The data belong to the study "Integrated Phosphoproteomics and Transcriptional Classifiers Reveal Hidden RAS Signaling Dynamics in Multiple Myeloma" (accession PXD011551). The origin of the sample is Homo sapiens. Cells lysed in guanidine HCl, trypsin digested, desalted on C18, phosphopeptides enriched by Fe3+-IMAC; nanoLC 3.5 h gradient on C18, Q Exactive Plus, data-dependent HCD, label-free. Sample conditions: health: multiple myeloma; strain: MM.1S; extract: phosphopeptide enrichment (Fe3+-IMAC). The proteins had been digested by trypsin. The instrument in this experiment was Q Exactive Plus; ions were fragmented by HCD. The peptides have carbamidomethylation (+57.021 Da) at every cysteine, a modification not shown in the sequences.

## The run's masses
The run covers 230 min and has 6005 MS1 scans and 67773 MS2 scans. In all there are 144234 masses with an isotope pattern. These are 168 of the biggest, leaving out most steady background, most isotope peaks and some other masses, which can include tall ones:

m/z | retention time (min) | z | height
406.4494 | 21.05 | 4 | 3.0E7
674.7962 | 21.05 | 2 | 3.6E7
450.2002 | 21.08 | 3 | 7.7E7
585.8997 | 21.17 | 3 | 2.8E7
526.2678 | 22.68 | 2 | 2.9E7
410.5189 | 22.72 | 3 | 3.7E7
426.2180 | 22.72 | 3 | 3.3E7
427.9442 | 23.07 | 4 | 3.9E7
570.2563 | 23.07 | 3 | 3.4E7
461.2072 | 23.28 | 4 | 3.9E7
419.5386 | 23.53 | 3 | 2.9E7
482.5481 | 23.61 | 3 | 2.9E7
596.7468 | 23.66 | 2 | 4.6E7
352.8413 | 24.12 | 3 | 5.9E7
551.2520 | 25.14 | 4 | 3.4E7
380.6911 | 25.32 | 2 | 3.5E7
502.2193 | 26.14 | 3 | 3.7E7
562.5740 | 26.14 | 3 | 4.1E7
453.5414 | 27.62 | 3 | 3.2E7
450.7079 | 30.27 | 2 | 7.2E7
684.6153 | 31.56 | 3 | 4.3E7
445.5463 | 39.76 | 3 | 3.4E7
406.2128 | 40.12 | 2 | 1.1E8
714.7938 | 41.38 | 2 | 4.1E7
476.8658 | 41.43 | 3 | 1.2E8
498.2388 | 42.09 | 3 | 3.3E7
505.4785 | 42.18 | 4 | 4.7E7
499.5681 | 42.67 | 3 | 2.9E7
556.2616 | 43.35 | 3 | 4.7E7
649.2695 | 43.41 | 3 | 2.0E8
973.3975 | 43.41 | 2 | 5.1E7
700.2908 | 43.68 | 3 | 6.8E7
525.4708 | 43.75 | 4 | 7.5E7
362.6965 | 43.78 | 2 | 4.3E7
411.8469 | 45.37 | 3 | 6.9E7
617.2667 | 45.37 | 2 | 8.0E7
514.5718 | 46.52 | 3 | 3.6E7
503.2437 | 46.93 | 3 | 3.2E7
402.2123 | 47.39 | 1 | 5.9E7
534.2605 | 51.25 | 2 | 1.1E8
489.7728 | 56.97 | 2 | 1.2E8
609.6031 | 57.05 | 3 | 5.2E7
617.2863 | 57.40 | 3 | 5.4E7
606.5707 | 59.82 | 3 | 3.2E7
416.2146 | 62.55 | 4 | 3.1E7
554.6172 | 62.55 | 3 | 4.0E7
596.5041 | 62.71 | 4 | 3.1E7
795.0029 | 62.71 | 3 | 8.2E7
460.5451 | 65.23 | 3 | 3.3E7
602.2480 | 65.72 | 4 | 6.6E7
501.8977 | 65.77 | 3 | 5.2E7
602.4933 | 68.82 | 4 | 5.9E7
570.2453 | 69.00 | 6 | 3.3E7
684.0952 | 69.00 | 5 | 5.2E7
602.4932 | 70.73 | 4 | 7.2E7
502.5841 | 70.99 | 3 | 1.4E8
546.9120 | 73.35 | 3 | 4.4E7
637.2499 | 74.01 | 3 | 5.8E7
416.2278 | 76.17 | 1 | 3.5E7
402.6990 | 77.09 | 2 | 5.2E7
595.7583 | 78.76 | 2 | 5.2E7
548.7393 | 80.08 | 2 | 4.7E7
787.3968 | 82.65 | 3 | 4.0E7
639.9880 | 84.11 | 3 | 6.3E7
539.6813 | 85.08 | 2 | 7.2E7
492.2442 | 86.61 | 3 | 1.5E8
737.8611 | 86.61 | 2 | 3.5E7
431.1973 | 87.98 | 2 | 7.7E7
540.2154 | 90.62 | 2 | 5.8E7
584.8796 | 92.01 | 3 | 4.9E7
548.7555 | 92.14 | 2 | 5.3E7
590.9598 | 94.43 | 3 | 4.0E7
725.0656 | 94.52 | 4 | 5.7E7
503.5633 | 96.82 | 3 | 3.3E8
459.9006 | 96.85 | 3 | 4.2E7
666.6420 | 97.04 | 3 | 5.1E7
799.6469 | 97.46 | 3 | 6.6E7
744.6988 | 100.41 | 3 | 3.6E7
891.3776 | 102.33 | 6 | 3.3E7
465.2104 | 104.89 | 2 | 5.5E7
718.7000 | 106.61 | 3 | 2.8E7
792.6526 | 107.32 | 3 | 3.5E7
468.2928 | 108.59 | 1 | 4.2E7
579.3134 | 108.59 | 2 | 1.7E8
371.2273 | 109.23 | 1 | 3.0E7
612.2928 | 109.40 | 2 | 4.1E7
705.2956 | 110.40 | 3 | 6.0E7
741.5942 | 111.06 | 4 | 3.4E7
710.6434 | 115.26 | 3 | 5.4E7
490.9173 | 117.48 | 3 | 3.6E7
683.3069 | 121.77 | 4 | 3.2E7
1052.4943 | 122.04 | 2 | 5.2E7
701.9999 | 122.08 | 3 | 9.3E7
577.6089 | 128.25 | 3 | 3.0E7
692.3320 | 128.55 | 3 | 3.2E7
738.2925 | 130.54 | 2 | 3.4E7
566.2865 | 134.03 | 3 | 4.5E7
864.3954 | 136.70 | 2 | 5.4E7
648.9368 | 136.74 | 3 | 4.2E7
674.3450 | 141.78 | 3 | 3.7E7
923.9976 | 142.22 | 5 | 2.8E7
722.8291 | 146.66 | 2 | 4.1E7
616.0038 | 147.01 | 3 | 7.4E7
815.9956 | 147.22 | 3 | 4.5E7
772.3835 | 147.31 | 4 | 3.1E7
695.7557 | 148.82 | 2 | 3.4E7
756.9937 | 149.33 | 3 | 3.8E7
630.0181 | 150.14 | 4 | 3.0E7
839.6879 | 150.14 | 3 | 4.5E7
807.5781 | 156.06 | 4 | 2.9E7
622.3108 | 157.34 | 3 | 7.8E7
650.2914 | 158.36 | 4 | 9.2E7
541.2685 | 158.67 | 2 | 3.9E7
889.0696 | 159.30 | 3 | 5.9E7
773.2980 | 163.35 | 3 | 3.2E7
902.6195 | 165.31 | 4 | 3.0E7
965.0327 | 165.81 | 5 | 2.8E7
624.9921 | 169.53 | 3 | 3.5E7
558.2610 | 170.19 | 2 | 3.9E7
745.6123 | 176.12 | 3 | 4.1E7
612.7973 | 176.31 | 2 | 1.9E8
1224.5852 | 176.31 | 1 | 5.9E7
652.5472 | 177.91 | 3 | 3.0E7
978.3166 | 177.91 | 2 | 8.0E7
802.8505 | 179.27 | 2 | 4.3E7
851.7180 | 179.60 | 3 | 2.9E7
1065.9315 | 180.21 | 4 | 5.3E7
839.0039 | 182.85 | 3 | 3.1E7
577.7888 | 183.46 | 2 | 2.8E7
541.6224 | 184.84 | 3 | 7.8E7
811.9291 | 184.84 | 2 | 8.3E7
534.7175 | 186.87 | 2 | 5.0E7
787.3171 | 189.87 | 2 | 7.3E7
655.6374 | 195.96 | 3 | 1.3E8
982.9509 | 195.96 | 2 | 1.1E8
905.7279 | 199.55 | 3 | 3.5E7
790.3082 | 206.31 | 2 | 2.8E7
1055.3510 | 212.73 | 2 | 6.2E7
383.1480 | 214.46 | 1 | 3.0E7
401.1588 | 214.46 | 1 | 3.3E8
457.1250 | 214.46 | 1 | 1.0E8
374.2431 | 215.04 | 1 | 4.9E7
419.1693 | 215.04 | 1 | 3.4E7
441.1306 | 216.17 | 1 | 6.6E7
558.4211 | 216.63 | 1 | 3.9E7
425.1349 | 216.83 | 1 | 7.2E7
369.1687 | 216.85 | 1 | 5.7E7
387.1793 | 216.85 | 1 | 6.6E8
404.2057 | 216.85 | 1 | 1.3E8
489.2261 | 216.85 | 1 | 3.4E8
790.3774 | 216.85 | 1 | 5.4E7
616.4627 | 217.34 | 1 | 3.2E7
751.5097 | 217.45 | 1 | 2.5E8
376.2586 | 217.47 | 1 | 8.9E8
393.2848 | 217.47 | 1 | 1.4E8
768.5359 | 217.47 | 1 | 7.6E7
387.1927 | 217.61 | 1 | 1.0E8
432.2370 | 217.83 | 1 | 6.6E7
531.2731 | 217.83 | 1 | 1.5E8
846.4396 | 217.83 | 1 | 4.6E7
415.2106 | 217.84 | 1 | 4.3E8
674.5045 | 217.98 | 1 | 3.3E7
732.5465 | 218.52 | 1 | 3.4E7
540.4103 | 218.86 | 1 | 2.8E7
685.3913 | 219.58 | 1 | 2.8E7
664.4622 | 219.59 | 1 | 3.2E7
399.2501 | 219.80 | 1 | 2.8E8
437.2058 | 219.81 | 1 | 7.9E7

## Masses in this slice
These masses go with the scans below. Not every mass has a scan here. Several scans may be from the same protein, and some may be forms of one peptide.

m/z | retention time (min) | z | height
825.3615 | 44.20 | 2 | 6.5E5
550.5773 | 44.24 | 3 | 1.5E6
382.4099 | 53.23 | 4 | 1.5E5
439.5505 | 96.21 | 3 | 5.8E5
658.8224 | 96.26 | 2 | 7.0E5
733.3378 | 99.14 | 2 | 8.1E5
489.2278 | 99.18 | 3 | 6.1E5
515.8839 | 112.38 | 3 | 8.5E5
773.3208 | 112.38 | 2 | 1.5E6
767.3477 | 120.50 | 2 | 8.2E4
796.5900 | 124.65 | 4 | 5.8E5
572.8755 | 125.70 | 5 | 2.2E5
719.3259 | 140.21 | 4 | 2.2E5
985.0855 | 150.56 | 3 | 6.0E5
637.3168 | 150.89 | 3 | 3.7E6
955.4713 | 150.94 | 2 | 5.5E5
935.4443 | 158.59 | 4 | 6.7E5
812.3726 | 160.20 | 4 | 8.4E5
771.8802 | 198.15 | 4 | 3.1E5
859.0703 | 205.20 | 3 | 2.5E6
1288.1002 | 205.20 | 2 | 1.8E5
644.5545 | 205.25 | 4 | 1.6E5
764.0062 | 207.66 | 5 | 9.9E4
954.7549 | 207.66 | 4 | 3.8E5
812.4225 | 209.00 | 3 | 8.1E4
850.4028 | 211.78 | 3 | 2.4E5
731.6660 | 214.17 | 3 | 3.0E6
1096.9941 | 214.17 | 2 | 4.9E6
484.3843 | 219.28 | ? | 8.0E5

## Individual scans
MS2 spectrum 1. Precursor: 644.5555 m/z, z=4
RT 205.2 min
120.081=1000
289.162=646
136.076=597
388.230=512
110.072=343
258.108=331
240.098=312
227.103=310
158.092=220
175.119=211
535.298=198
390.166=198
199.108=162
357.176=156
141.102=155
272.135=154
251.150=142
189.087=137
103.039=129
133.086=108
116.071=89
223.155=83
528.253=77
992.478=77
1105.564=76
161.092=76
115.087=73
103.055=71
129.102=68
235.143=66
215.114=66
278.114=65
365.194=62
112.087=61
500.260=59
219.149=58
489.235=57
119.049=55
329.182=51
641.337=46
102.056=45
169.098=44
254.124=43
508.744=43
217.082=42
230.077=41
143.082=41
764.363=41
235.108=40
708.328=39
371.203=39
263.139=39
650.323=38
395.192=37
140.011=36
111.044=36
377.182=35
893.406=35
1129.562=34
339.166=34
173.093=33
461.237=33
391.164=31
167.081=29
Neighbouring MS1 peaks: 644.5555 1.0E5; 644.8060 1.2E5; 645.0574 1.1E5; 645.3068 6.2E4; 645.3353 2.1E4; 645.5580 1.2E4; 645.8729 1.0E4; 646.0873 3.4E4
Identified fragments: F immonium at 120.08, y_3+ at 289.16, Y immonium at 136.08, y_4+ at 388.23, H immonium at 110.07, b_3-H3PO4+ at 258.11, int. PE at 227.10, y_1-NH3+ at 158.09, y_1+ at 175.12, y_5+ at 535.30, int. PEY at 390.17, int. PE-CO at 199.11, b_4-H3PO4+ at 357.18, y_3-NH3+ at 272.14, int. LH at 251.15, b_2+ at 189.09, int. LH-CO at 223.16, int. YNLH at 528.25, y_9+ at 992.48, y_10+ at 1105.56, a_2+ at 161.09, int. YV-CO at 235.14, y_2-NH3+ at 215.11, int. YN at 278.11, int. NLH at 365.19, R-NH3 immonium at 112.09, int. VPEY at 489.24, E immonium at 102.06, int. ND at 230.08, y_7+ at 764.36, y_4-NH3+ at 371.20, int. YV at 263.14, y_6+ at 650.32, int. VYN at 377.18, y_8+ at 893.41
Shortlist:
- TSS[Phospho]VPEYVYNLHLVENDFVGGR, about even, 60%
- TSSVPEY[Phospho]VYNLHLVENDFVGGR, less likely, 20%
- TSSVPEYVY[Phospho]NLHLVENDFVGGR, less likely, 15%
Localization is not certain.
From: Plakophilin-2 (PKP2, Q99959)

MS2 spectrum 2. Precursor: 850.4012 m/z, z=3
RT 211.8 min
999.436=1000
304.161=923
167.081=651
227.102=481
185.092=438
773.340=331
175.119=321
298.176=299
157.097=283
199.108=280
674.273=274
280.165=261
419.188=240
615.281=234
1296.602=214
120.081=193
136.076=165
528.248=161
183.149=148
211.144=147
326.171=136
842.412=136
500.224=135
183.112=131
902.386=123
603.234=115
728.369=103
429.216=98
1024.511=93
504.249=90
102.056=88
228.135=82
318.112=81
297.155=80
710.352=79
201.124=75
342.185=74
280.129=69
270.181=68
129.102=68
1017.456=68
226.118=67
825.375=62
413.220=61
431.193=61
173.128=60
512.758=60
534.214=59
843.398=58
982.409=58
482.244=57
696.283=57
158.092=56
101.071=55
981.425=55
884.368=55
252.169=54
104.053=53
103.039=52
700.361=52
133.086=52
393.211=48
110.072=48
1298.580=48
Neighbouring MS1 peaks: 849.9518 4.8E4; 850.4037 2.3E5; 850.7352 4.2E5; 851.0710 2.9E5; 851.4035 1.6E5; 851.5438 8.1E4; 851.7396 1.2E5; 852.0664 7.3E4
Identified fragments: y_9-H3PO4+ at 999.44, y_2+ at 304.16, b_2-H2O+ at 167.08, int. PE at 227.10, b_2+ at 185.09, y_7-H3PO4+ at 773.34, y_1+ at 175.12, b_3+ at 298.18, a_2+ at 157.10, int. PE-CO at 199.11, y_6-H3PO4+ at 674.27, b_3-H2O+ at 280.17, y_3+ at 419.19, b_6+ at 615.28, y_12-H3PO4+ at 1296.60, int. PIMAD at 528.25, int. PI-CO at 183.15, int. PI at 211.14, int. PEV at 326.17, b_8+ at 842.41, y_9-H3PO4++ at 500.22, int. LS-H2O at 183.11, y_8-H3PO4+ at 902.39, y_5-H3PO4+ at 603.23, b_7+ at 728.37, b_4+ at 429.22, b_10-H2O+ at 1024.51, E immonium at 102.06, int. LN at 228.14, int. MAD at 318.11, b_7-H2O+ at 710.35, int. LS at 201.12, int. PIM at 342.19, a_3+ at 270.18, b_8-NH3+ at 825.38, int. PIMA at 413.22, int. IMAD at 431.19, int. LS-CO at 173.13, y_4+ at 534.21, b_5-H2O+ at 482.24, y_1-NH3+ at 158.09, M immonium at 104.05
Shortlist:
- SPIMADLNLSLPSIPEVAS[Phospho]DDER, almost certain, 99%
From: Rab11 family-interacting protein 1 (RAB11FIP1, Q6WKZ4)

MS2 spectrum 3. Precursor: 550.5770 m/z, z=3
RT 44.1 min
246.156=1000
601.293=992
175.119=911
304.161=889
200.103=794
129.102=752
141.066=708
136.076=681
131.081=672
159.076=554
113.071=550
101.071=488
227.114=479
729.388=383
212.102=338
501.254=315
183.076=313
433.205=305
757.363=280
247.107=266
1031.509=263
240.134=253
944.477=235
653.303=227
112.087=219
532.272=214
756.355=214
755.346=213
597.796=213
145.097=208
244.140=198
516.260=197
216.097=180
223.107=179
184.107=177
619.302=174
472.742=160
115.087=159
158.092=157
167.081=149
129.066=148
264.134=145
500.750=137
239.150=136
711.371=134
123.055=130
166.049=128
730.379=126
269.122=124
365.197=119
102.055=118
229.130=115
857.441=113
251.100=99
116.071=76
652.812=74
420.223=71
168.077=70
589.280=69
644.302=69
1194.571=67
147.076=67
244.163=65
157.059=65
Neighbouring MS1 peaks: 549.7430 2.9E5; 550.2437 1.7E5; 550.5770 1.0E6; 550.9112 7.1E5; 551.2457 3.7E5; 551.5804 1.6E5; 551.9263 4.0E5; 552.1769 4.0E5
Identified fragments: y_5-H3PO4+ at 601.29, y_1+ at 175.12, y_2+ at 304.16, int. AQ at 200.10, b_2-H2O+ at 141.07, Y immonium at 136.08, a_2+ at 131.08, b_2+ at 159.08, Q immonium at 101.07, y_6-H3PO4+ at 729.39, b_3-H2O+ at 212.10, y_3+ at 433.21, y_9-H3PO4+ at 1031.51, y_8-H3PO4+ at 944.48, R-NH3 immonium at 112.09, y_4+ at 532.27, y_10-H3PO4++ at 597.80, y_9-H3PO4++ at 516.26, int. SQ at 216.10, int. YS-CO at 223.11, y_8-H3PO4++ at 472.74, y_1-NH3+ at 158.09, y_6-H3PO4++ at 365.20, E immonium at 102.06, y_7-H3PO4+ at 857.44, int. YS at 251.10, y_10-H3PO4+ at 1194.57
Shortlist:
- GTAQYSSQKS[Phospho]VEER, almost certain, 99%
From: Plakophilin-2 (PKP2, Q99959)

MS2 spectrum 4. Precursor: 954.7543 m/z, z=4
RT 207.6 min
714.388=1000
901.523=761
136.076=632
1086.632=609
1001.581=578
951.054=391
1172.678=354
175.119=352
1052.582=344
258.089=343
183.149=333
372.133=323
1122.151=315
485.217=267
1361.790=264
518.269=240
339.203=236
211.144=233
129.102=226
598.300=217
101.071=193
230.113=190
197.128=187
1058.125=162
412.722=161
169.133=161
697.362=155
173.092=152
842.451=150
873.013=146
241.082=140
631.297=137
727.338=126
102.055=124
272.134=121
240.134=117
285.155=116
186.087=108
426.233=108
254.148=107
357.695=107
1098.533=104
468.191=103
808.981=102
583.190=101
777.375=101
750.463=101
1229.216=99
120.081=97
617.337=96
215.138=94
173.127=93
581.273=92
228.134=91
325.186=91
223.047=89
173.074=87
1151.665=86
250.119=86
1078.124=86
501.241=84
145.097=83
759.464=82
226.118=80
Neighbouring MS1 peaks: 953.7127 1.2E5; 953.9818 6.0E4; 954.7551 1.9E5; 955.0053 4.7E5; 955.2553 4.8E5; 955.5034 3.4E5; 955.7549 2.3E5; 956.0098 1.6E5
Identified fragments: y_6+ at 714.39, y_16++ at 901.52, Y immonium at 136.08, y_20++ at 1086.63, y_18++ at 1001.58, y_17++ at 951.05, y_22++ at 1172.68, y_1+ at 175.12, y_9+ at 1052.58, b_3-H3PO4+ at 258.09, int. PL-CO at 183.15, b_4-H3PO4+ at 372.13, y_21++ at 1122.15, b_5-H3PO4+ at 485.22, y_12+ at 1361.79, y_4+ at 518.27, int. PLQ at 339.20, int. PL at 211.14, b_6-H3PO4+ at 598.30, Q immonium at 101.07, int. TQ at 230.11, int. VP at 197.13, y_19++ at 1058.13, y_7-H2O++ at 412.72, int. VP-CO at 169.13, y_6-NH3+ at 697.36, int. TA at 173.09, y_7+ at 842.45, y_15++ at 873.01, b_11-H3PO4++ at 631.30, b_7-H3PO4+ at 727.34, E immonium at 102.06, y_2-NH3+ at 272.13, int. GNL at 285.16, int. GQ at 186.09, int. QPVT at 426.23, y_6++ at 357.70, b_10-H3PO4+ at 1098.53, y_14++ at 808.98, b_5+ at 583.19, y_23++ at 1229.22, y_5+ at 617.34, int. LT at 215.14, int. NL at 228.13, int. QPV at 325.19, y_10+ at 1151.67, y_20-NH3++ at 1078.12, y_4-NH3+ at 501.24, int. TA-CO at 145.10, int. QP at 226.12
Shortlist:
- S[Phospho]MGNLLEKENYLTAGLTVGQVRPLVPLQPVTQNR, almost certain, 99%
From: Plakophilin-2 (PKP2, Q99959)

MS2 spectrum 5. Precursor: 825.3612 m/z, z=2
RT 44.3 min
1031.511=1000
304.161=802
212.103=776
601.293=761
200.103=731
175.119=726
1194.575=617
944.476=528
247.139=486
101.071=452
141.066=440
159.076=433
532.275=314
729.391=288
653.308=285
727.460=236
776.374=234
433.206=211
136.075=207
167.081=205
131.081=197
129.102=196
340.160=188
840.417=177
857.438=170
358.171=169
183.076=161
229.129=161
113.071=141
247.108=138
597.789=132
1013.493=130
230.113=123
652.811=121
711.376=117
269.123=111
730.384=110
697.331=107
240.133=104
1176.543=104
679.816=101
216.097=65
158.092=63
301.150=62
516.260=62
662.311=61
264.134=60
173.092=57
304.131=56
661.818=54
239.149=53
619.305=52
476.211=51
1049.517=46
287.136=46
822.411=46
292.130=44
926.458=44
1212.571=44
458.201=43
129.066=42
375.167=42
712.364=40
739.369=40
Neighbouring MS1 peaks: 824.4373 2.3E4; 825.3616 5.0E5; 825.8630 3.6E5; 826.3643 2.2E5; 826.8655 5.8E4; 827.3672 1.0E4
Same neutral mass as scan 3, at another charge and at about the same time. The peaks in common include scan 3's b_2+, y_1+, y_2+, y_3+ and y_4+.
Identified fragments: y_9-H3PO4+ at 1031.51, y_2+ at 304.16, b_3-H2O+ at 212.10, y_5-H3PO4+ at 601.29, int. AQ at 200.10, y_1+ at 175.12, y_10-H3PO4+ at 1194.58, y_8-H3PO4+ at 944.48, Q immonium at 101.07, b_2-H2O+ at 141.07, b_2+ at 159.08, y_4+ at 532.28, y_6-H3PO4+ at 729.39, parent-H3PO4++ at 776.37, y_3+ at 433.21, Y immonium at 136.08, a_2+ at 131.08, b_4-H2O+ at 340.16, y_7-H3PO4+ at 857.44, b_4+ at 358.17, y_10-H3PO4++ at 597.79, b_3+ at 230.11, y_12-H3PO4++ at 697.33, int. SQ at 216.10, y_1-NH3+ at 158.09, int. TAQ at 301.15, y_9-H3PO4++ at 516.26, int. QY-CO at 264.13, int. TA at 173.09, y_11-H3PO4++ at 661.82, y_2-NH3+ at 287.14, int. QY at 292.13
Shortlist:
- GTAQYSSQKS[Phospho]VEER, almost certain, 98%
From: Plakophilin-2 (PKP2, Q99959)

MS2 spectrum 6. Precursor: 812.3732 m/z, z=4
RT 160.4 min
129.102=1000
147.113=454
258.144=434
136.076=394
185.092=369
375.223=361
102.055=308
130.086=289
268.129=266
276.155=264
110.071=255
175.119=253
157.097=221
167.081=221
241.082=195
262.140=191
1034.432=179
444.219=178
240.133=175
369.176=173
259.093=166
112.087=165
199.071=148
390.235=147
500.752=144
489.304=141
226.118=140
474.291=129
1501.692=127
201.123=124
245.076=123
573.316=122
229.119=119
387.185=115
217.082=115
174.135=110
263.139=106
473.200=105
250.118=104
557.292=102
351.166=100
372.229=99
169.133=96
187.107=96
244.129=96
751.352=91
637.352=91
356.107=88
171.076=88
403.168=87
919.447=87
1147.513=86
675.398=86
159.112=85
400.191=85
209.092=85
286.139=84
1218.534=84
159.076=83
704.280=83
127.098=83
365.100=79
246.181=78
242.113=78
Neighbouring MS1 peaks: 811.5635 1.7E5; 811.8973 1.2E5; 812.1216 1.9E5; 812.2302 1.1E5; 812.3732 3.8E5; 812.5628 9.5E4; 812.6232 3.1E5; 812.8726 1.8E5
Identified fragments: y_1-H2O+ at 129.10, y_1+ at 147.11, E immonium at 102.06, y_1-NH3+ at 130.09, int. PST-H2O at 268.13, y_2+ at 262.14, b_11+ at 1034.43, y_3+ at 390.24, y_4+ at 489.30, b_2-NH3+ at 226.12, y_14-H3PO4+ at 1501.69, int. PSTT at 387.19, b_10-H2O++ at 473.20, y_3-H2O+ at 372.23, y_3-NH3++ at 187.11, y_2-H2O+ at 244.13, y_14-H3PO4++ at 751.35, b_3-NH3++ at 171.08, b_8++ at 403.17, b_12+ at 1147.51, y_6+ at 675.40, int. PST at 286.14, y_11-H3PO4+ at 1218.53, b_7+ at 704.28
Shortlist:
- NKDSGSDTASAIIPSTTPSVDS[Phospho]DDESVVKDK as its M+1 isotope, about even, 50%
- NKDSGSDTASAIIPSTTPS[Phospho]VDSDDESVVKDK as its M+1 isotope, less likely, 30%
Localization is not certain.
From: Rab11 family-interacting protein 1 (RAB11FIP1, Q6WKZ4)

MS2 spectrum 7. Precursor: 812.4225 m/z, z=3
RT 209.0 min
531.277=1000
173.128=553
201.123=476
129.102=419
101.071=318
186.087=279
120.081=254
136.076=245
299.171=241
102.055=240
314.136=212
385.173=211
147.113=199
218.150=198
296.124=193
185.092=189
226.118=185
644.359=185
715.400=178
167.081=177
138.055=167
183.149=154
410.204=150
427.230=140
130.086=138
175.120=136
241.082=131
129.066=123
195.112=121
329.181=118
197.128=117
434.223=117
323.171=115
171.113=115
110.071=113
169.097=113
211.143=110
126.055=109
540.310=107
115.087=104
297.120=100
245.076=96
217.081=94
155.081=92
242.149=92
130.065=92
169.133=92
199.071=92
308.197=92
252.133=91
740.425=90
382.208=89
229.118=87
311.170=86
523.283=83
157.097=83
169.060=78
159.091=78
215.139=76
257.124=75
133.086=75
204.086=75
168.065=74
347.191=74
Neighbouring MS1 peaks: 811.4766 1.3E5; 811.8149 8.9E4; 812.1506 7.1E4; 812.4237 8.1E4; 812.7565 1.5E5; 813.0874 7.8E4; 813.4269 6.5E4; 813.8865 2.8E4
Identified fragments: y_5+ at 531.28, a_2+ at 173.13, b_2+ at 201.12, y_1-H2O+ at 129.10, Q immonium at 101.07, int. LGQ at 299.17, E immonium at 102.06, int. PSE at 314.14, int. PSEA at 385.17, y_1+ at 147.11, y_2+ at 218.15, int. PSE-H2O at 296.12, y_6+ at 644.36, y_7+ at 715.40, int. LGQQ at 427.23, y_1-NH3+ at 130.09, y_3-H2O+ at 329.18, y_4+ at 434.22, b_7+ at 740.43, y_3+ at 347.19
Shortlist:
- TVLGQQILGQLDS[Phospho]SSLALPSEAK, less likely, 35%
- TVLGQQILGQLDSS[Phospho]SLALPSEAK, less likely, 25%
- TVLGQQILGQLDSSS[Phospho]LALPSEAK, less likely, 25%
Localization is not certain.
From: Plakophilin-2 (PKP2, Q99959)

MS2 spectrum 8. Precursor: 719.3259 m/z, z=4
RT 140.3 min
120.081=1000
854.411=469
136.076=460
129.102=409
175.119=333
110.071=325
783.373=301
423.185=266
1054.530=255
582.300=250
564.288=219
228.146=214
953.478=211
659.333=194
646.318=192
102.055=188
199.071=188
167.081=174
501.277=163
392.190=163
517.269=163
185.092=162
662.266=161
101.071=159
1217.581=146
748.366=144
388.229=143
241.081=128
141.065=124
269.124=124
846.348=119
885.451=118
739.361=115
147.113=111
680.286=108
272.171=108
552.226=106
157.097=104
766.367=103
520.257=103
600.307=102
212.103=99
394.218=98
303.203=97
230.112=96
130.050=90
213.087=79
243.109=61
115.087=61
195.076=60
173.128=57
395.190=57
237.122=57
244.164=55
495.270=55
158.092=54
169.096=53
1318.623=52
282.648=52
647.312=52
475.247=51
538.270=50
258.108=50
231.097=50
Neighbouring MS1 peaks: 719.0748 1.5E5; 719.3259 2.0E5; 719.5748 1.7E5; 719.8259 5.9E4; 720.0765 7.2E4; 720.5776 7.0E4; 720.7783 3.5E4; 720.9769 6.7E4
Identified fragments: F immonium at 120.08, y_7+ at 854.41, Y immonium at 136.08, y_1+ at 175.12, H immonium at 110.07, y_6+ at 783.37, y_9+ at 1054.53, b_6-H3PO4+ at 582.30, b_2+ at 228.15, y_8+ at 953.48, y_5+ at 646.32, E immonium at 102.06, int. SP-H2O at 167.08, y_6++ at 392.19, y_4+ at 517.27, int. SP at 185.09, b_6-H2O+ at 662.27, Q immonium at 101.07, y_10+ at 1217.58, y_3+ at 388.23, b_8-H2O+ at 846.35, b_6+ at 680.29, int. SP-CO at 157.10, int. TQ-H2O at 212.10, b_4-H3PO4+ at 394.22, int. TQ at 230.11, int. ET-H2O at 213.09, b_5-H3PO4+ at 495.27, y_1-NH3+ at 158.09, int. AP at 169.10, y_11+ at 1318.62, int. QE at 258.11, int. ET at 231.10
Shortlist:
- RAPS[Phospho]TSPSFEGTQETYTVAHEENVR as its M+1 isotope, about even, 60%
- RAPSTS[Phospho]PSFEGTQETYTVAHEENVR as its M+1 isotope, less likely, 25%
- RAPST[Phospho]SPSFEGTQETYTVAHEENVR as its M+1 isotope, less likely, 10%
Localization is not certain.
From: MAPK regulated corepressor interacting protein 2 (MCRIP2, Q9BUT9)

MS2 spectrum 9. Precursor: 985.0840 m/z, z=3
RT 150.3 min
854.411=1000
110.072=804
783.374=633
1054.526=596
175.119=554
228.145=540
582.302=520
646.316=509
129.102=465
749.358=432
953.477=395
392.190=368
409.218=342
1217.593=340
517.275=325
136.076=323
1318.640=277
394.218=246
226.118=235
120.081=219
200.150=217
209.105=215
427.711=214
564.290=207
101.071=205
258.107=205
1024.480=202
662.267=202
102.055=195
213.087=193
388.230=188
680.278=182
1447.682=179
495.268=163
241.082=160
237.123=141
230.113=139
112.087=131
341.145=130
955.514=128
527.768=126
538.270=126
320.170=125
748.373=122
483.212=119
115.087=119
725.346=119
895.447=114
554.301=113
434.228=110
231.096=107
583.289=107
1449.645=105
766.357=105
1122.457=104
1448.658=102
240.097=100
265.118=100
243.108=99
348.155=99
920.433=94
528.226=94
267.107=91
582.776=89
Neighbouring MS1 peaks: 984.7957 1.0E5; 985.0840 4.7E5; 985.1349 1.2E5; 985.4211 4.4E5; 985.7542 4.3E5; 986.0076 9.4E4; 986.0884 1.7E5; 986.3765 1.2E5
Identified fragments: y_7+ at 854.41, H immonium at 110.07, y_6+ at 783.37, y_9+ at 1054.53, y_1+ at 175.12, b_2+ at 228.15, b_6-H3PO4+ at 582.30, y_5+ at 646.32, y_8+ at 953.48, y_6++ at 392.19, int. TVAH at 409.22, y_10+ at 1217.59, y_4+ at 517.28, Y immonium at 136.08, y_11+ at 1318.64, b_4-H3PO4+ at 394.22, F immonium at 120.08, a_2+ at 200.15, int. AH at 209.11, y_7++ at 427.71, Q immonium at 101.07, int. QE at 258.11, b_6-H2O+ at 662.27, E immonium at 102.06, int. ET-H2O at 213.09, y_3+ at 388.23, b_6+ at 680.28, y_12+ at 1447.68, b_5-H3PO4+ at 495.27, int. TY-CO at 237.12, int. TQ at 230.11, R-NH3 immonium at 112.09, y_9++ at 527.77, int. ET at 231.10, b_10-H3PO4+ at 1122.46, int. QE-H2O at 240.10, int. TY at 265.12, int. HE at 267.11
Shortlist:
- RAPS[Phospho]TSPS[Phospho]FEGTQETYTVAHEENVR, about even, 45%
- RAPSTS[Phospho]PS[Phospho]FEGTQETYTVAHEENVR, about even, 40%
- RAPST[Phospho]SPS[Phospho]FEGTQETYTVAHEENVR, less likely, 5%
Localization is not certain.
From: MAPK regulated corepressor interacting protein 2 (MCRIP2, Q9BUT9)

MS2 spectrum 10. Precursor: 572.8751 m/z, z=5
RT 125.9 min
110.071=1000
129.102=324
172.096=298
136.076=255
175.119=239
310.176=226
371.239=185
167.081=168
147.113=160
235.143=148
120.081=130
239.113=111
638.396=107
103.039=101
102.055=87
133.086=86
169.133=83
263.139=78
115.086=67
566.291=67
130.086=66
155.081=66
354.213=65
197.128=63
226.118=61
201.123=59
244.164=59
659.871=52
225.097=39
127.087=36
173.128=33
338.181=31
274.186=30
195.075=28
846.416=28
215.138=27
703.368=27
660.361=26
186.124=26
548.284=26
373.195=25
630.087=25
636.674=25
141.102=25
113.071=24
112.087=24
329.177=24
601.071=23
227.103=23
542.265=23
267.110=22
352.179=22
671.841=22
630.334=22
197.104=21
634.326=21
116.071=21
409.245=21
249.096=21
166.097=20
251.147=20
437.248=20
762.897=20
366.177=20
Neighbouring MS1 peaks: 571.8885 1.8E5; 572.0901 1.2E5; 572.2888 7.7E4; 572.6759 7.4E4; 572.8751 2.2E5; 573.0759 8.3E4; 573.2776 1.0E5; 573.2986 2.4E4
Identified fragments: H immonium at 110.07, y_1+ at 175.12, y_3+ at 371.24, b_2+ at 239.11, y_6+ at 638.40, E immonium at 102.06, b_5+ at 566.29, y_3-NH3+ at 354.21, b_3+ at 338.18, y_2+ at 274.19, y_3++ at 186.12, b_5-H2O+ at 548.28, R-NH3 immonium at 112.09, b_6++ at 352.18, b_4+ at 437.25, int. VEH at 366.18
Shortlist:
- HTVVEHLVSHHS[Phospho]PQRTES[Phospho]PGIPVR as its M+1 isotope, about even, 45%
- HTVVEHLVS[Phospho]HHSPQRTES[Phospho]PGIPVR as its M+1 isotope, less likely, 30%
Localization is not certain.
From: Zinc finger protein 362 (ZNF362, Q5T0B9), if the peptide is right

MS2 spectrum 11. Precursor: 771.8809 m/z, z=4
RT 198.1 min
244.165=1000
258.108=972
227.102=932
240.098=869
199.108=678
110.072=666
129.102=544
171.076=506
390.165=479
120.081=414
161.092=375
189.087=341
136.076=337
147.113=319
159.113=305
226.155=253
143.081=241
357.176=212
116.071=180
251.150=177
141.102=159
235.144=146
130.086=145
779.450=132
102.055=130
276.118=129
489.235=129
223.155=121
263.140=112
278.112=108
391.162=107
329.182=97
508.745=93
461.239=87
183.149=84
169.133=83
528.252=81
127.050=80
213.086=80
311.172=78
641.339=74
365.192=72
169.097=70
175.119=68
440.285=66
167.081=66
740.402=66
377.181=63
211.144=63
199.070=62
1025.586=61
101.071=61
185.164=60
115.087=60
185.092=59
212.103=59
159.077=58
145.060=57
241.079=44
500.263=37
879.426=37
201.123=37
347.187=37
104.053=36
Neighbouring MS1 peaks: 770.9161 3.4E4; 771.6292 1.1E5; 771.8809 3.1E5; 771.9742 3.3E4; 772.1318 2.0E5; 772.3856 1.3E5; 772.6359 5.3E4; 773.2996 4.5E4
Identified fragments: y_2+ at 244.17, b_3-H2O+ at 258.11, int. PE at 227.10, int. PE-CO at 199.11, H immonium at 110.07, y_1-H2O+ at 129.10, b_2-H2O+ at 171.08, int. PEY at 390.17, F immonium at 120.08, a_2+ at 161.09, b_2+ at 189.09, Y immonium at 136.08, y_1+ at 147.11, y_2-H2O+ at 226.16, b_4-H2O+ at 357.18, int. LH at 251.15, int. YV-CO at 235.14, y_1-NH3+ at 130.09, y_8-H3PO4+ at 779.45, E immonium at 102.06, b_3+ at 276.12, int. VPEY at 489.24, int. LH-CO at 223.16, int. YV at 263.14, int. YN at 278.11, int. YNLH at 528.25, int. NLH at 365.19, y_4+ at 440.29, int. VYN at 377.18, y_10-H3PO4+ at 1025.59
Shortlist:
- TSSVPEYVYNLHLVENDFVGGRS[Phospho]PVPK as its M+1 isotope, highly likely, 85%
From: Plakophilin-2 (PKP2, Q99959)

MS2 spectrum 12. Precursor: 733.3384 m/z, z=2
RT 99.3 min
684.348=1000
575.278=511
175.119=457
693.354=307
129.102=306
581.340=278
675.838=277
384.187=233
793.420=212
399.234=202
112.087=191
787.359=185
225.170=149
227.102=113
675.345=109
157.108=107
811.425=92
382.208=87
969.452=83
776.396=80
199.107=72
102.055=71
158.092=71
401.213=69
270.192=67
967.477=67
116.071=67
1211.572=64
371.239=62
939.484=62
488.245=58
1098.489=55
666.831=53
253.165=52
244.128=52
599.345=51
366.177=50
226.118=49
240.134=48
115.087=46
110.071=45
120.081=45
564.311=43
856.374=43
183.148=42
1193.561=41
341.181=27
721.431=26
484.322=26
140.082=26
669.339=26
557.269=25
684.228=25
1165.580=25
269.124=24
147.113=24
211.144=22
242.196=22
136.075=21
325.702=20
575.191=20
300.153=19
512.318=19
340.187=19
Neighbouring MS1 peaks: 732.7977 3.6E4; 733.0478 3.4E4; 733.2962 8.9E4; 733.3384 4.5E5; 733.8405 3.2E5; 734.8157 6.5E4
Identified fragments: parent-H3PO4++ at 684.35, y_5+ at 575.28, y_1+ at 175.12, b_5-H3PO4+ at 581.34, y_3-NH3+ at 384.19, b_7-H3PO4+ at 793.42, b_3+ at 399.23, R-NH3 immonium at 112.09, y_7+ at 787.36, int. PE at 227.10, y_1-H2O+ at 157.11, b_3-NH3+ at 382.21, int. PE-CO at 199.11, E immonium at 102.06, y_1-NH3+ at 158.09, y_3+ at 401.21, b_2+ at 270.19, b_9-H3PO4+ at 967.48, a_3+ at 371.24, y_4+ at 488.25, b_2-NH3+ at 253.17, y_8-H3PO4+ at 856.37, a_4+ at 484.32, y_5-H2O+ at 557.27, a_2+ at 242.20, b_4+ at 512.32
Shortlist:
- RLEIS[Phospho]PDSSPER, almost certain, 99%
From: Plakophilin-2 (PKP2, Q99959)

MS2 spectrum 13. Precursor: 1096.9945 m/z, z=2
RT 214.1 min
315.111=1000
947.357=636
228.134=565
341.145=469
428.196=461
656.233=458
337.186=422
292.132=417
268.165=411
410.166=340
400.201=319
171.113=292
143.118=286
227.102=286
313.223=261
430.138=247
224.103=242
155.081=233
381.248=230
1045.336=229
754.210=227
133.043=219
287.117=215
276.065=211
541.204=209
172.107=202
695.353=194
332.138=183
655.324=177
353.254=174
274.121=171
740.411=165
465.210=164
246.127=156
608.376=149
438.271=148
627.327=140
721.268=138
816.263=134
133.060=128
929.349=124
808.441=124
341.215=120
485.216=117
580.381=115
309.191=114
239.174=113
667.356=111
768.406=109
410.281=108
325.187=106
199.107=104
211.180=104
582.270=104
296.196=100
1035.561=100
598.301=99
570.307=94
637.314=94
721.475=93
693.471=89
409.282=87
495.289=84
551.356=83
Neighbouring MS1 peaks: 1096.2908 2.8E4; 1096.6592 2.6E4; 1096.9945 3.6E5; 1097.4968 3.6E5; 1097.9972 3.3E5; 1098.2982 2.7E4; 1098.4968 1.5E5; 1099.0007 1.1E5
Identified fragments: int. PGC at 315.11, y_8-H3PO4+ at 947.36, b_3+ at 228.13, int. PEN at 341.15, int. LPGC at 428.20, y_2+ at 292.13, int. GLP at 268.17, b_2+ at 171.11, a_2+ at 143.12, a_4+ at 313.22, int. LGLP at 381.25, y_8+ at 1045.34, int. PENS[Phospho]MD at 754.21, C(cam) immonium at 133.04, b_7+ at 655.32, y_2-H2O+ at 274.12, a_8+ at 740.41, b_5+ at 438.27, a_7+ at 627.33, y_6-H3PO4+ at 721.27, b_4+ at 341.22, b_8+ at 768.41, int. GLPG at 325.19, int. PGCIPG at 582.27, b_11+ at 1035.56, b_7-H2O+ at 637.31, b_6+ at 495.29
Shortlist:
- GLGLPGCIPGLLPENS[Phospho]MDCI, almost certain, 98%
From: Histone chaperone ASF1B (ASF1B, Q9NVP2)

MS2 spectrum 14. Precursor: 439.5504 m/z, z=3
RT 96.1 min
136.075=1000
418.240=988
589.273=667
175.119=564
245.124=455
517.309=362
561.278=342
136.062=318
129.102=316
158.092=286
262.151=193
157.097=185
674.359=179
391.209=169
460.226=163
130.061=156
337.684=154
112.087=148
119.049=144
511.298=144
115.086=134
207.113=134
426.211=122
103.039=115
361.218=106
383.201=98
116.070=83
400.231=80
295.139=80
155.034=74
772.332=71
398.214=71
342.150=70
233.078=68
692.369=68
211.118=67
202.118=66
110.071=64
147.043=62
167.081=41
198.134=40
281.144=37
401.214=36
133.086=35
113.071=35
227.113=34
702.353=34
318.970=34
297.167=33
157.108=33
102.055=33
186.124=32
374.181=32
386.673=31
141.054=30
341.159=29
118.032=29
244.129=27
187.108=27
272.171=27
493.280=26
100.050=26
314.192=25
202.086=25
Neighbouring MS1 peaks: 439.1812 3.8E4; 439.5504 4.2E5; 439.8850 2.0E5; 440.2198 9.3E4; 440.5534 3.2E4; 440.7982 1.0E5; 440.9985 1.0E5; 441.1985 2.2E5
Identified fragments: Y immonium at 136.08, y_4+ at 418.24, b_5-H3PO4+ at 589.27, y_1+ at 175.12, y_2-NH3+ at 245.12, y_5+ at 517.31, int. VG-CO at 129.10, y_1-NH3+ at 158.09, y_2+ at 262.15, int. VG at 157.10, b_3+ at 391.21, b_4-H3PO4+ at 460.23, R-NH3 immonium at 112.09, a_2+ at 207.11, y_3+ at 361.22, y_4-H2O+ at 400.23, b_5-H3PO4++ at 295.14, y_4-NH3+ at 401.21, b_6-H3PO4+ at 702.35, y_1-H2O+ at 157.11, E immonium at 102.06, b_3-NH3+ at 374.18, int. GVS at 244.13, int. VS at 187.11
Shortlist:
- YARS[Phospho]EIVGVSR, almost certain, 99%
From: Plakophilin-2 (PKP2, Q99959)

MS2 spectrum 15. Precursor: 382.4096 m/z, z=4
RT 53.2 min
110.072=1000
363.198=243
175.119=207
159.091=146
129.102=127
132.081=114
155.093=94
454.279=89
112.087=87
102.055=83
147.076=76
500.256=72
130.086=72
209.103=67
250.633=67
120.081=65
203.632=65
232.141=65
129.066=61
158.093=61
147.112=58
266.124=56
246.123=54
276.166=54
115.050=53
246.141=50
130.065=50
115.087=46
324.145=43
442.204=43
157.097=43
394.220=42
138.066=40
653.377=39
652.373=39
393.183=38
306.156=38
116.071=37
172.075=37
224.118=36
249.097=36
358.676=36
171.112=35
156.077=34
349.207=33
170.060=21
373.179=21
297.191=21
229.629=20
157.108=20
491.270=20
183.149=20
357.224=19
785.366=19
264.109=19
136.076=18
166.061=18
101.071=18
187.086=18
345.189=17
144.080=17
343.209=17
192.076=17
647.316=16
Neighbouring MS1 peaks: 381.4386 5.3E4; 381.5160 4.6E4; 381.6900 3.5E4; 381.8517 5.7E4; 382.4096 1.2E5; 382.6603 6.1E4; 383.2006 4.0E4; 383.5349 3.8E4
Identified fragments: H immonium at 110.07, y_3+ at 363.20, y_1+ at 175.12, W immonium at 159.09, R-NH3 immonium at 112.09, a_2+ at 147.08, y_4+ at 500.26, y_4++ at 250.63, F immonium at 120.08, y_1-NH3+ at 158.09, int. HQ at 266.12, y_2+ at 276.17, int. WH at 324.15, y_6-H3PO4++ at 358.68, y_1-H2O+ at 157.11, Q immonium at 101.07, y_3-H2O+ at 345.19
Shortlist:
- SSWHQSS[Phospho]FHSTR, more likely than not, 70%
- SSWHQS[Phospho]SFHSTR, less likely, 15%
- SS[Phospho]WHQSSFHSTR, less likely, 10%
Localization is not certain.
From: Plakophilin-2 (PKP2, Q99959)

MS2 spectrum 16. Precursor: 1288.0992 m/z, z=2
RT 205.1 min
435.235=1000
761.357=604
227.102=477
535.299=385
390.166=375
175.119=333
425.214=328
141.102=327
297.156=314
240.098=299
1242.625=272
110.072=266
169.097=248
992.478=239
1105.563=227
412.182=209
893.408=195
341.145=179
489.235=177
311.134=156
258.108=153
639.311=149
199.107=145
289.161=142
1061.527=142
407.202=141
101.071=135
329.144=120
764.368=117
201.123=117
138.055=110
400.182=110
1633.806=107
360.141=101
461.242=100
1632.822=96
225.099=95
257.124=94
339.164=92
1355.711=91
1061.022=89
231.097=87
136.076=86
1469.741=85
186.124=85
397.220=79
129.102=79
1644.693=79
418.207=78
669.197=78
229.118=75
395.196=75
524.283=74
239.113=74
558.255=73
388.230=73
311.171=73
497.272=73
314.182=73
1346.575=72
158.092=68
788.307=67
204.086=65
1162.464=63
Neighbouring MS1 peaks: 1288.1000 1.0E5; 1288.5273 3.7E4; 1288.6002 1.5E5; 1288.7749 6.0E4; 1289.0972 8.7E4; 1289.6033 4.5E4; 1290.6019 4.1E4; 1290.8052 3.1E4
Identified fragments: y_5+ at 535.30, int. PEY at 390.17, y_1+ at 175.12, y_11+ at 1242.63, H immonium at 110.07, y_9+ at 992.48, y_10+ at 1105.56, y_8+ at 893.41, int. VPEY at 489.24, b_3-H3PO4+ at 258.11, y_3+ at 289.16, y_18++ M+1 at 1061.53, y_7+ at 764.37, y_14+ at 1632.82, y_12+ at 1355.71, y_18++ at 1061.02, Y immonium at 136.08, y_13+ at 1469.74, y_4+ at 388.23, y_1-NH3+ at 158.09
Shortlist:
- TSS[Phospho]VPEYVYNLHLVENDFVGGR, about even, 55%
- T[Phospho]SSVPEYVYNLHLVENDFVGGR, less likely, 30%
- TS[Phospho]SVPEYVYNLHLVENDFVGGR, less likely, 15%
Localization is not certain.
From: Plakophilin-2 (PKP2, Q99959)

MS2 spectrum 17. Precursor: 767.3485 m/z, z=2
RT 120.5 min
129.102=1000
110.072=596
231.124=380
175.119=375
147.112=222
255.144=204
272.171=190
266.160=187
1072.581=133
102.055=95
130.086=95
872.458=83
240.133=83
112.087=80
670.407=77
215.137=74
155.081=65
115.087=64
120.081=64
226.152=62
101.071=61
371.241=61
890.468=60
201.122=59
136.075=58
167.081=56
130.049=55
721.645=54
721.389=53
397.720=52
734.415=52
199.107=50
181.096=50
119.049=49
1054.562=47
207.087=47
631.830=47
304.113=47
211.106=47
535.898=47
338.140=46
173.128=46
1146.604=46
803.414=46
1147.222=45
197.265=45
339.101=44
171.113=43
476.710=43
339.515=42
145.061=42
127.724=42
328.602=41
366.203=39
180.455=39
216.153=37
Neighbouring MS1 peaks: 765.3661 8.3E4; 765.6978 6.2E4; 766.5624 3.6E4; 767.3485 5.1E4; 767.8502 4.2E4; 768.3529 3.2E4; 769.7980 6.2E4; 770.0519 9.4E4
Identified fragments: H immonium at 110.07, y_1+ at 175.12, y_2-NH3+ at 255.14, y_2+ at 272.17, b_2+ at 266.16, R-NH3 immonium at 112.09, y_3+ at 371.24, y_8-H3PO4+ at 890.47, Y immonium at 136.08, y_6+ at 734.42
Shortlist:
- KHS[Phospho]LSS[Phospho]VTYVPR, about even, 50%
- KHS[Phospho]LS[Phospho]SVTYVPR, about even, 40%
Localization is not certain.
From: Cysteinyl leukotriene receptor 1 (CYSLTR1, Q9Y271)

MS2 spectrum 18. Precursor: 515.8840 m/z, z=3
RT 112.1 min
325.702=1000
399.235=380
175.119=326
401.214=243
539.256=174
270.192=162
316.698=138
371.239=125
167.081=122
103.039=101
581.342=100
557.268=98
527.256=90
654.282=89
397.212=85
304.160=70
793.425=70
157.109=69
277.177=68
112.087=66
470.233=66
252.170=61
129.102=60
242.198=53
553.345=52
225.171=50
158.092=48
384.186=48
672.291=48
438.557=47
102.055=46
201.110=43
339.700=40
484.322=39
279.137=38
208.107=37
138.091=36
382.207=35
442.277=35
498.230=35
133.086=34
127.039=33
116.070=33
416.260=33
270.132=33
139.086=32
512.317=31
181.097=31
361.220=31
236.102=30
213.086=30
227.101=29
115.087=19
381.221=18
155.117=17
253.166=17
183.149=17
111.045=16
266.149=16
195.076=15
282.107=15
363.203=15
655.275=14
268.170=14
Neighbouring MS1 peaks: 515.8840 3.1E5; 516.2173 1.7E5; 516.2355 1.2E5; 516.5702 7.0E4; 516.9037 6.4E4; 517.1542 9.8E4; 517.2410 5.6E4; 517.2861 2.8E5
Against scan 12, the neutral mass is about 79.97 Da heavier. Shared peaks include that scan's b_2+, b_3+, b_4+, y_1+ and y_3+.
Identified fragments: b_3+ at 399.24, y_1+ at 175.12, y_3+ at 401.21, b_2+ at 270.19, a_3+ at 371.24, b_5-H3PO4+ at 581.34, y_5-H3PO4+ at 557.27, b_7-H3PO4++ at 397.21, y_2+ at 304.16, b_7-H3PO4+ at 793.43, y_1-H2O+ at 157.11, R-NH3 immonium at 112.09, y_4-H3PO4+ at 470.23, a_2+ at 242.20, y_1-NH3+ at 158.09, y_3-NH3+ at 384.19, y_6-H3PO4+ at 672.29, E immonium at 102.06, y_3++ at 201.11, b_6-H3PO4++ at 339.70, a_4+ at 484.32, y_5-H3PO4++ at 279.14, b_3-NH3+ at 382.21, b_4+ at 512.32, int. PD at 213.09, int. PE at 227.10, b_3-H2O+ at 381.22, b_2-NH3+ at 253.17
Shortlist:
- RLEIS[Phospho]PDSS[Phospho]PER, highly likely, 95%
- RLEIS[Phospho]PDS[Phospho]SPER, less likely, 5%
Localization is not certain.
From: Plakophilin-2 (PKP2, Q99959)

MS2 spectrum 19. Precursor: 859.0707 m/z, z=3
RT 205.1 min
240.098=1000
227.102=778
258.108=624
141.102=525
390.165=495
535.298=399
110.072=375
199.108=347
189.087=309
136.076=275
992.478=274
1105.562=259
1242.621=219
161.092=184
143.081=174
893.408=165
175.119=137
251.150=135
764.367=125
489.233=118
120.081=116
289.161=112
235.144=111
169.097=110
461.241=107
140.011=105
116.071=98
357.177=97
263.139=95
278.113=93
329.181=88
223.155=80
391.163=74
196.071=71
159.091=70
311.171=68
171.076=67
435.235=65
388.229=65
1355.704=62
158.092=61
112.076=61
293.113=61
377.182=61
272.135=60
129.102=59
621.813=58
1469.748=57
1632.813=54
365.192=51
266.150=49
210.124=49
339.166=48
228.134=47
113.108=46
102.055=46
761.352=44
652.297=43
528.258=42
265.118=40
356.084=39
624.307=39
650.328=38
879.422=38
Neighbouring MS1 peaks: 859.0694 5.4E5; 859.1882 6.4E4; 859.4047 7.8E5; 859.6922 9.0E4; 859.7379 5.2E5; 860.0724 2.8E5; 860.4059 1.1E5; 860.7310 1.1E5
Identified fragments: int. PE at 227.10, b_3-H3PO4+ at 258.11, int. PEY at 390.17, y_5+ at 535.30, H immonium at 110.07, int. PE-CO at 199.11, b_2+ at 189.09, Y immonium at 136.08, y_9+ at 992.48, y_10+ at 1105.56, y_11+ at 1242.62, a_2+ at 161.09, y_8+ at 893.41, y_1+ at 175.12, int. LH at 251.15, y_7+ at 764.37, int. VPEY at 489.23, F immonium at 120.08, y_3+ at 289.16, int. YV-CO at 235.14, b_4-H3PO4+ at 357.18, int. YV at 263.14, int. YN at 278.11, int. LH-CO at 223.16, b_2-H2O+ at 171.08, y_4+ at 388.23, y_12+ at 1355.70, y_1-NH3+ at 158.09, int. EY at 293.11, int. VYN at 377.18, y_3-NH3+ at 272.14, y_11++ at 621.81, y_13+ at 1469.75, y_14+ at 1632.81, int. NLH at 365.19, int. NL at 228.13, E immonium at 102.06, int. PEYVY at 652.30, int. YNLH at 528.26, int. EY-CO at 265.12, b_3+ at 356.08, y_6+ at 650.33
Shortlist:
- TSS[Phospho]VPEYVYNLHLVENDFVGGR, more likely than not, 80%
- TSSVPEY[Phospho]VYNLHLVENDFVGGR, less likely, 10%
- TS[Phospho]SVPEYVYNLHLVENDFVGGR, less likely, 5%
Localization is not certain.
From: Plakophilin-2 (PKP2, Q99959)

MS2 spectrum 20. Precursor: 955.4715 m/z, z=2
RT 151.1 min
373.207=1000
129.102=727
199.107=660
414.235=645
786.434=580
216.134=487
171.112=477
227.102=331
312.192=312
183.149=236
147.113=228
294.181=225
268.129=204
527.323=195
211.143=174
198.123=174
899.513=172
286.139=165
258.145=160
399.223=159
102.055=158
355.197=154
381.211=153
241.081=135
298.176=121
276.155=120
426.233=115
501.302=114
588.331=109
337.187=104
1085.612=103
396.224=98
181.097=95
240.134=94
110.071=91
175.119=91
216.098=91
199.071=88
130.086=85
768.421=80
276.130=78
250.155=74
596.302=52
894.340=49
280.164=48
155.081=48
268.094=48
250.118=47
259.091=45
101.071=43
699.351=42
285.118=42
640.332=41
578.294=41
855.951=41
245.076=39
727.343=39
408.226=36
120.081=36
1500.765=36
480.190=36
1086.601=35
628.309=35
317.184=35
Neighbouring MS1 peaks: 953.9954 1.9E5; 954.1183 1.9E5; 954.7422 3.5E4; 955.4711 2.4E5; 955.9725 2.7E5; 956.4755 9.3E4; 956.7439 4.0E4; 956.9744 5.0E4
Identified fragments: y_3+ at 373.21, y_1-H2O+ at 129.10, b_2+ at 199.11, int. PTSK at 414.24, y_7+ at 786.43, int. SK at 216.13, a_2+ at 171.11, int. PE at 227.10, b_3+ at 312.19, int. PL-CO at 183.15, y_1+ at 147.11, b_3-H2O+ at 294.18, int. PTS-H2O at 268.13, int. PL at 211.14, int. SK-H2O at 198.12, y_8+ at 899.51, int. PTS at 286.14, y_2-H2O+ at 258.15, b_4+ at 399.22, E immonium at 102.06, y_3-H2O+ at 355.20, b_4-H2O+ at 381.21, int. PLS at 298.18, y_2+ at 276.16, int. PLSQ at 426.23, y_4+ at 501.30, y_5+ at 588.33, y_10+ at 1085.61, b_2-H2O+ at 181.10, int. SQ at 216.10, y_1-NH3+ at 130.09, y_7-H2O+ at 768.42, b_6-H3PO4+ at 596.30, b_8-H2O+ at 894.34, int. PLS-H2O at 280.16, Q immonium at 101.07, int. PTSKPE at 640.33, y_16-H3PO4++ at 855.95, b_7-H3PO4+ at 727.34, y_14-H3PO4+ at 1500.77, int. TSK at 317.18
Shortlist:
- TPLSQS[Phospho]MSVLPTSKPEK, highly likely, 95%
From: Rab11 family-interacting protein 1 (RAB11FIP1, Q6WKZ4)

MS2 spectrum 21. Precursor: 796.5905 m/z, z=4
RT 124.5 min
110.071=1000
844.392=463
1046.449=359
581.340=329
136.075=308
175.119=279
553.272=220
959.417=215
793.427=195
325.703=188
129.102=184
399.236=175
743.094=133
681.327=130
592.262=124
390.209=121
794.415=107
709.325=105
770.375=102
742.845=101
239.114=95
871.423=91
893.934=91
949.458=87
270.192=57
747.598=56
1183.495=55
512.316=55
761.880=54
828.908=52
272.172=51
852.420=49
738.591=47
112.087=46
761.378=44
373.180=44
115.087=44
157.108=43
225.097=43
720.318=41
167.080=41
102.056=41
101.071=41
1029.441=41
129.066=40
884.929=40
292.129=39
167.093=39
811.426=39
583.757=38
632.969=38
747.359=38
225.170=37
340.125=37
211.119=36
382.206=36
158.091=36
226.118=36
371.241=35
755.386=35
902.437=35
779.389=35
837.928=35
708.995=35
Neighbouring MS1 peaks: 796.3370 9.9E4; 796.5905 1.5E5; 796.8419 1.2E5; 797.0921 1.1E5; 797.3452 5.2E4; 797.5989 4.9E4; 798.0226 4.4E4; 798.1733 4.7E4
Identified fragments: H immonium at 110.07, y_6+ at 844.39, y_8+ at 1046.45, b_5-H3PO4+ at 581.34, Y immonium at 136.08, y_1+ at 175.12, y_4+ at 553.27, y_7+ at 959.42, b_7-H3PO4+ at 793.43, b_3+ at 399.24, y_5+ at 681.33, y_9++ at 592.26, y_3+ at 390.21, int. TH at 239.11, b_2+ at 270.19, y_9+ at 1183.50, b_4+ at 512.32, R-NH3 immonium at 112.09, y_3-NH3+ at 373.18, y_1-H2O+ at 157.11, int. HS at 225.10, E immonium at 102.06, Q immonium at 101.07, int. YQ at 292.13, int. HSD at 340.13, int. TH-CO at 211.12, b_3-NH3+ at 382.21, y_1-NH3+ at 158.09, a_3+ at 371.24
Shortlist:
- RLEIS[Phospho]PDSS[Phospho]PERAHYTHSDYQYSQR as its M+1 isotope, less likely, 30%
- RLEIS[Phospho]PDSSPERAHY[Phospho]THSDYQYSQR as its M+1 isotope, less likely, 25%
- RLEISPDSS[Phospho]PERAHY[Phospho]THSDYQYSQR as its M+1 isotope, less likely, 10%
- RLEIS[Phospho]PDS[Phospho]SPERAHYTHSDYQYSQR as its M+1 isotope, less likely, 10%
Localization is not certain.
From: Plakophilin-2 (PKP2, Q99959), if the peptide is right

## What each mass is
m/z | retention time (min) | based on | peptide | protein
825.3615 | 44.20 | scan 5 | GTAQYSSQKS[Phospho]VEER | PKP2
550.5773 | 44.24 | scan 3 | GTAQYSSQKS[Phospho]VEER | PKP2
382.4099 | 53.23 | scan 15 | SSWHQSS[Phospho]FHSTR (site uncertain) | PKP2
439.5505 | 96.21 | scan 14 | YARS[Phospho]EIVGVSR | PKP2
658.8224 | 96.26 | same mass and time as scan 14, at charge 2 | YARS[Phospho]EIVGVSR | PKP2
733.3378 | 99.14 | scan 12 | RLEIS[Phospho]PDSSPER | PKP2
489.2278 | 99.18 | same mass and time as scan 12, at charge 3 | RLEIS[Phospho]PDSSPER | PKP2
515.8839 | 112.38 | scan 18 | RLEIS[Phospho]PDSS[Phospho]PER (site uncertain) | PKP2
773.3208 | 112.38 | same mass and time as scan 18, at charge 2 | RLEIS[Phospho]PDSS[Phospho]PER (site uncertain) | PKP2
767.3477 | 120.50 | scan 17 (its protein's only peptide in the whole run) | KHS[Phospho]LSS[Phospho]VTYVPR (site uncertain) | CYSLTR1 (rests on one peptide)
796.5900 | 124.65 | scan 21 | RLEIS[Phospho]PDSS[Phospho]PERAHYTHSDYQYSQR as its M+1 isotope (only a guess) | PKP2, if the peptide is right
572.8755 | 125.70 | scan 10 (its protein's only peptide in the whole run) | HTVVEHLVSHHS[Phospho]PQRTES[Phospho]PGIPVR as its M+1 isotope (only a guess) | ZNF362, if the peptide is right (rests on one peptide)
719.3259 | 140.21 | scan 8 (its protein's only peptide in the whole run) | RAPS[Phospho]TSPSFEGTQETYTVAHEENVR as its M+1 isotope (site uncertain) | MCRIP2 (rests on one peptide)
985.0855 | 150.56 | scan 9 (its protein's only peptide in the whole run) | RAPS[Phospho]TSPS[Phospho]FEGTQETYTVAHEENVR (site uncertain) | MCRIP2 (rests on one peptide)
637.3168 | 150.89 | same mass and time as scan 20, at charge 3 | TPLSQS[Phospho]MSVLPTSKPEK | RAB11FIP1
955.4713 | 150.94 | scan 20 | TPLSQS[Phospho]MSVLPTSKPEK | RAB11FIP1
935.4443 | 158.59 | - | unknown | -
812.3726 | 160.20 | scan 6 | NKDSGSDTASAIIPSTTPSVDS[Phospho]DDESVVKDK as its M+1 isotope (site uncertain) | RAB11FIP1
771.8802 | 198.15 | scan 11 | TSSVPEYVYNLHLVENDFVGGRS[Phospho]PVPK as its M+1 isotope | PKP2
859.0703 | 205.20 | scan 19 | TSS[Phospho]VPEYVYNLHLVENDFVGGR (site uncertain) | PKP2
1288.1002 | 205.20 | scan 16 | TSS[Phospho]VPEYVYNLHLVENDFVGGR (site uncertain) | PKP2
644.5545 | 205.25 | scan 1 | TSS[Phospho]VPEYVYNLHLVENDFVGGR (site uncertain) | PKP2
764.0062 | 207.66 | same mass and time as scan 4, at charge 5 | S[Phospho]MGNLLEKENYLTAGLTVGQVRPLVPLQPVTQNR | PKP2
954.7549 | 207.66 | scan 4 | S[Phospho]MGNLLEKENYLTAGLTVGQVRPLVPLQPVTQNR | PKP2
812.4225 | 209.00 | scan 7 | TVLGQQILGQLDS[Phospho]SSLALPSEAK (site uncertain) | PKP2
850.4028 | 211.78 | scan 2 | SPIMADLNLSLPSIPEVAS[Phospho]DDER | RAB11FIP1
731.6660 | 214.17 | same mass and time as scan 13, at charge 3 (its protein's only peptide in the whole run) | GLGLPGCIPGLLPENS[Phospho]MDCI | ASF1B (rests on one peptide)
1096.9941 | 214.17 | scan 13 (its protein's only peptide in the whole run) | GLGLPGCIPGLLPENS[Phospho]MDCI | ASF1B (rests on one peptide)
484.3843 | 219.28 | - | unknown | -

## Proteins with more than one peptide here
- Scans 1, 3, 4, 5, 7, 11, 12, 14, 15, 16, 18 and 19: 8 peptides of Plakophilin-2 (PKP2, Q99959). These scans cover residues 15-37, 80-106, 126-139, 147-158, 194-204, 251-284 and 288-299 of its 881 residues. Scan 21 may belong here too.
- Scans 2, 6 and 20: 3 peptides of Rab11 family-interacting protein 1 (RAB11FIP1, Q6WKZ4). These scans cover residues 181-211, 229-245 and 949-971 of its 1283 residues.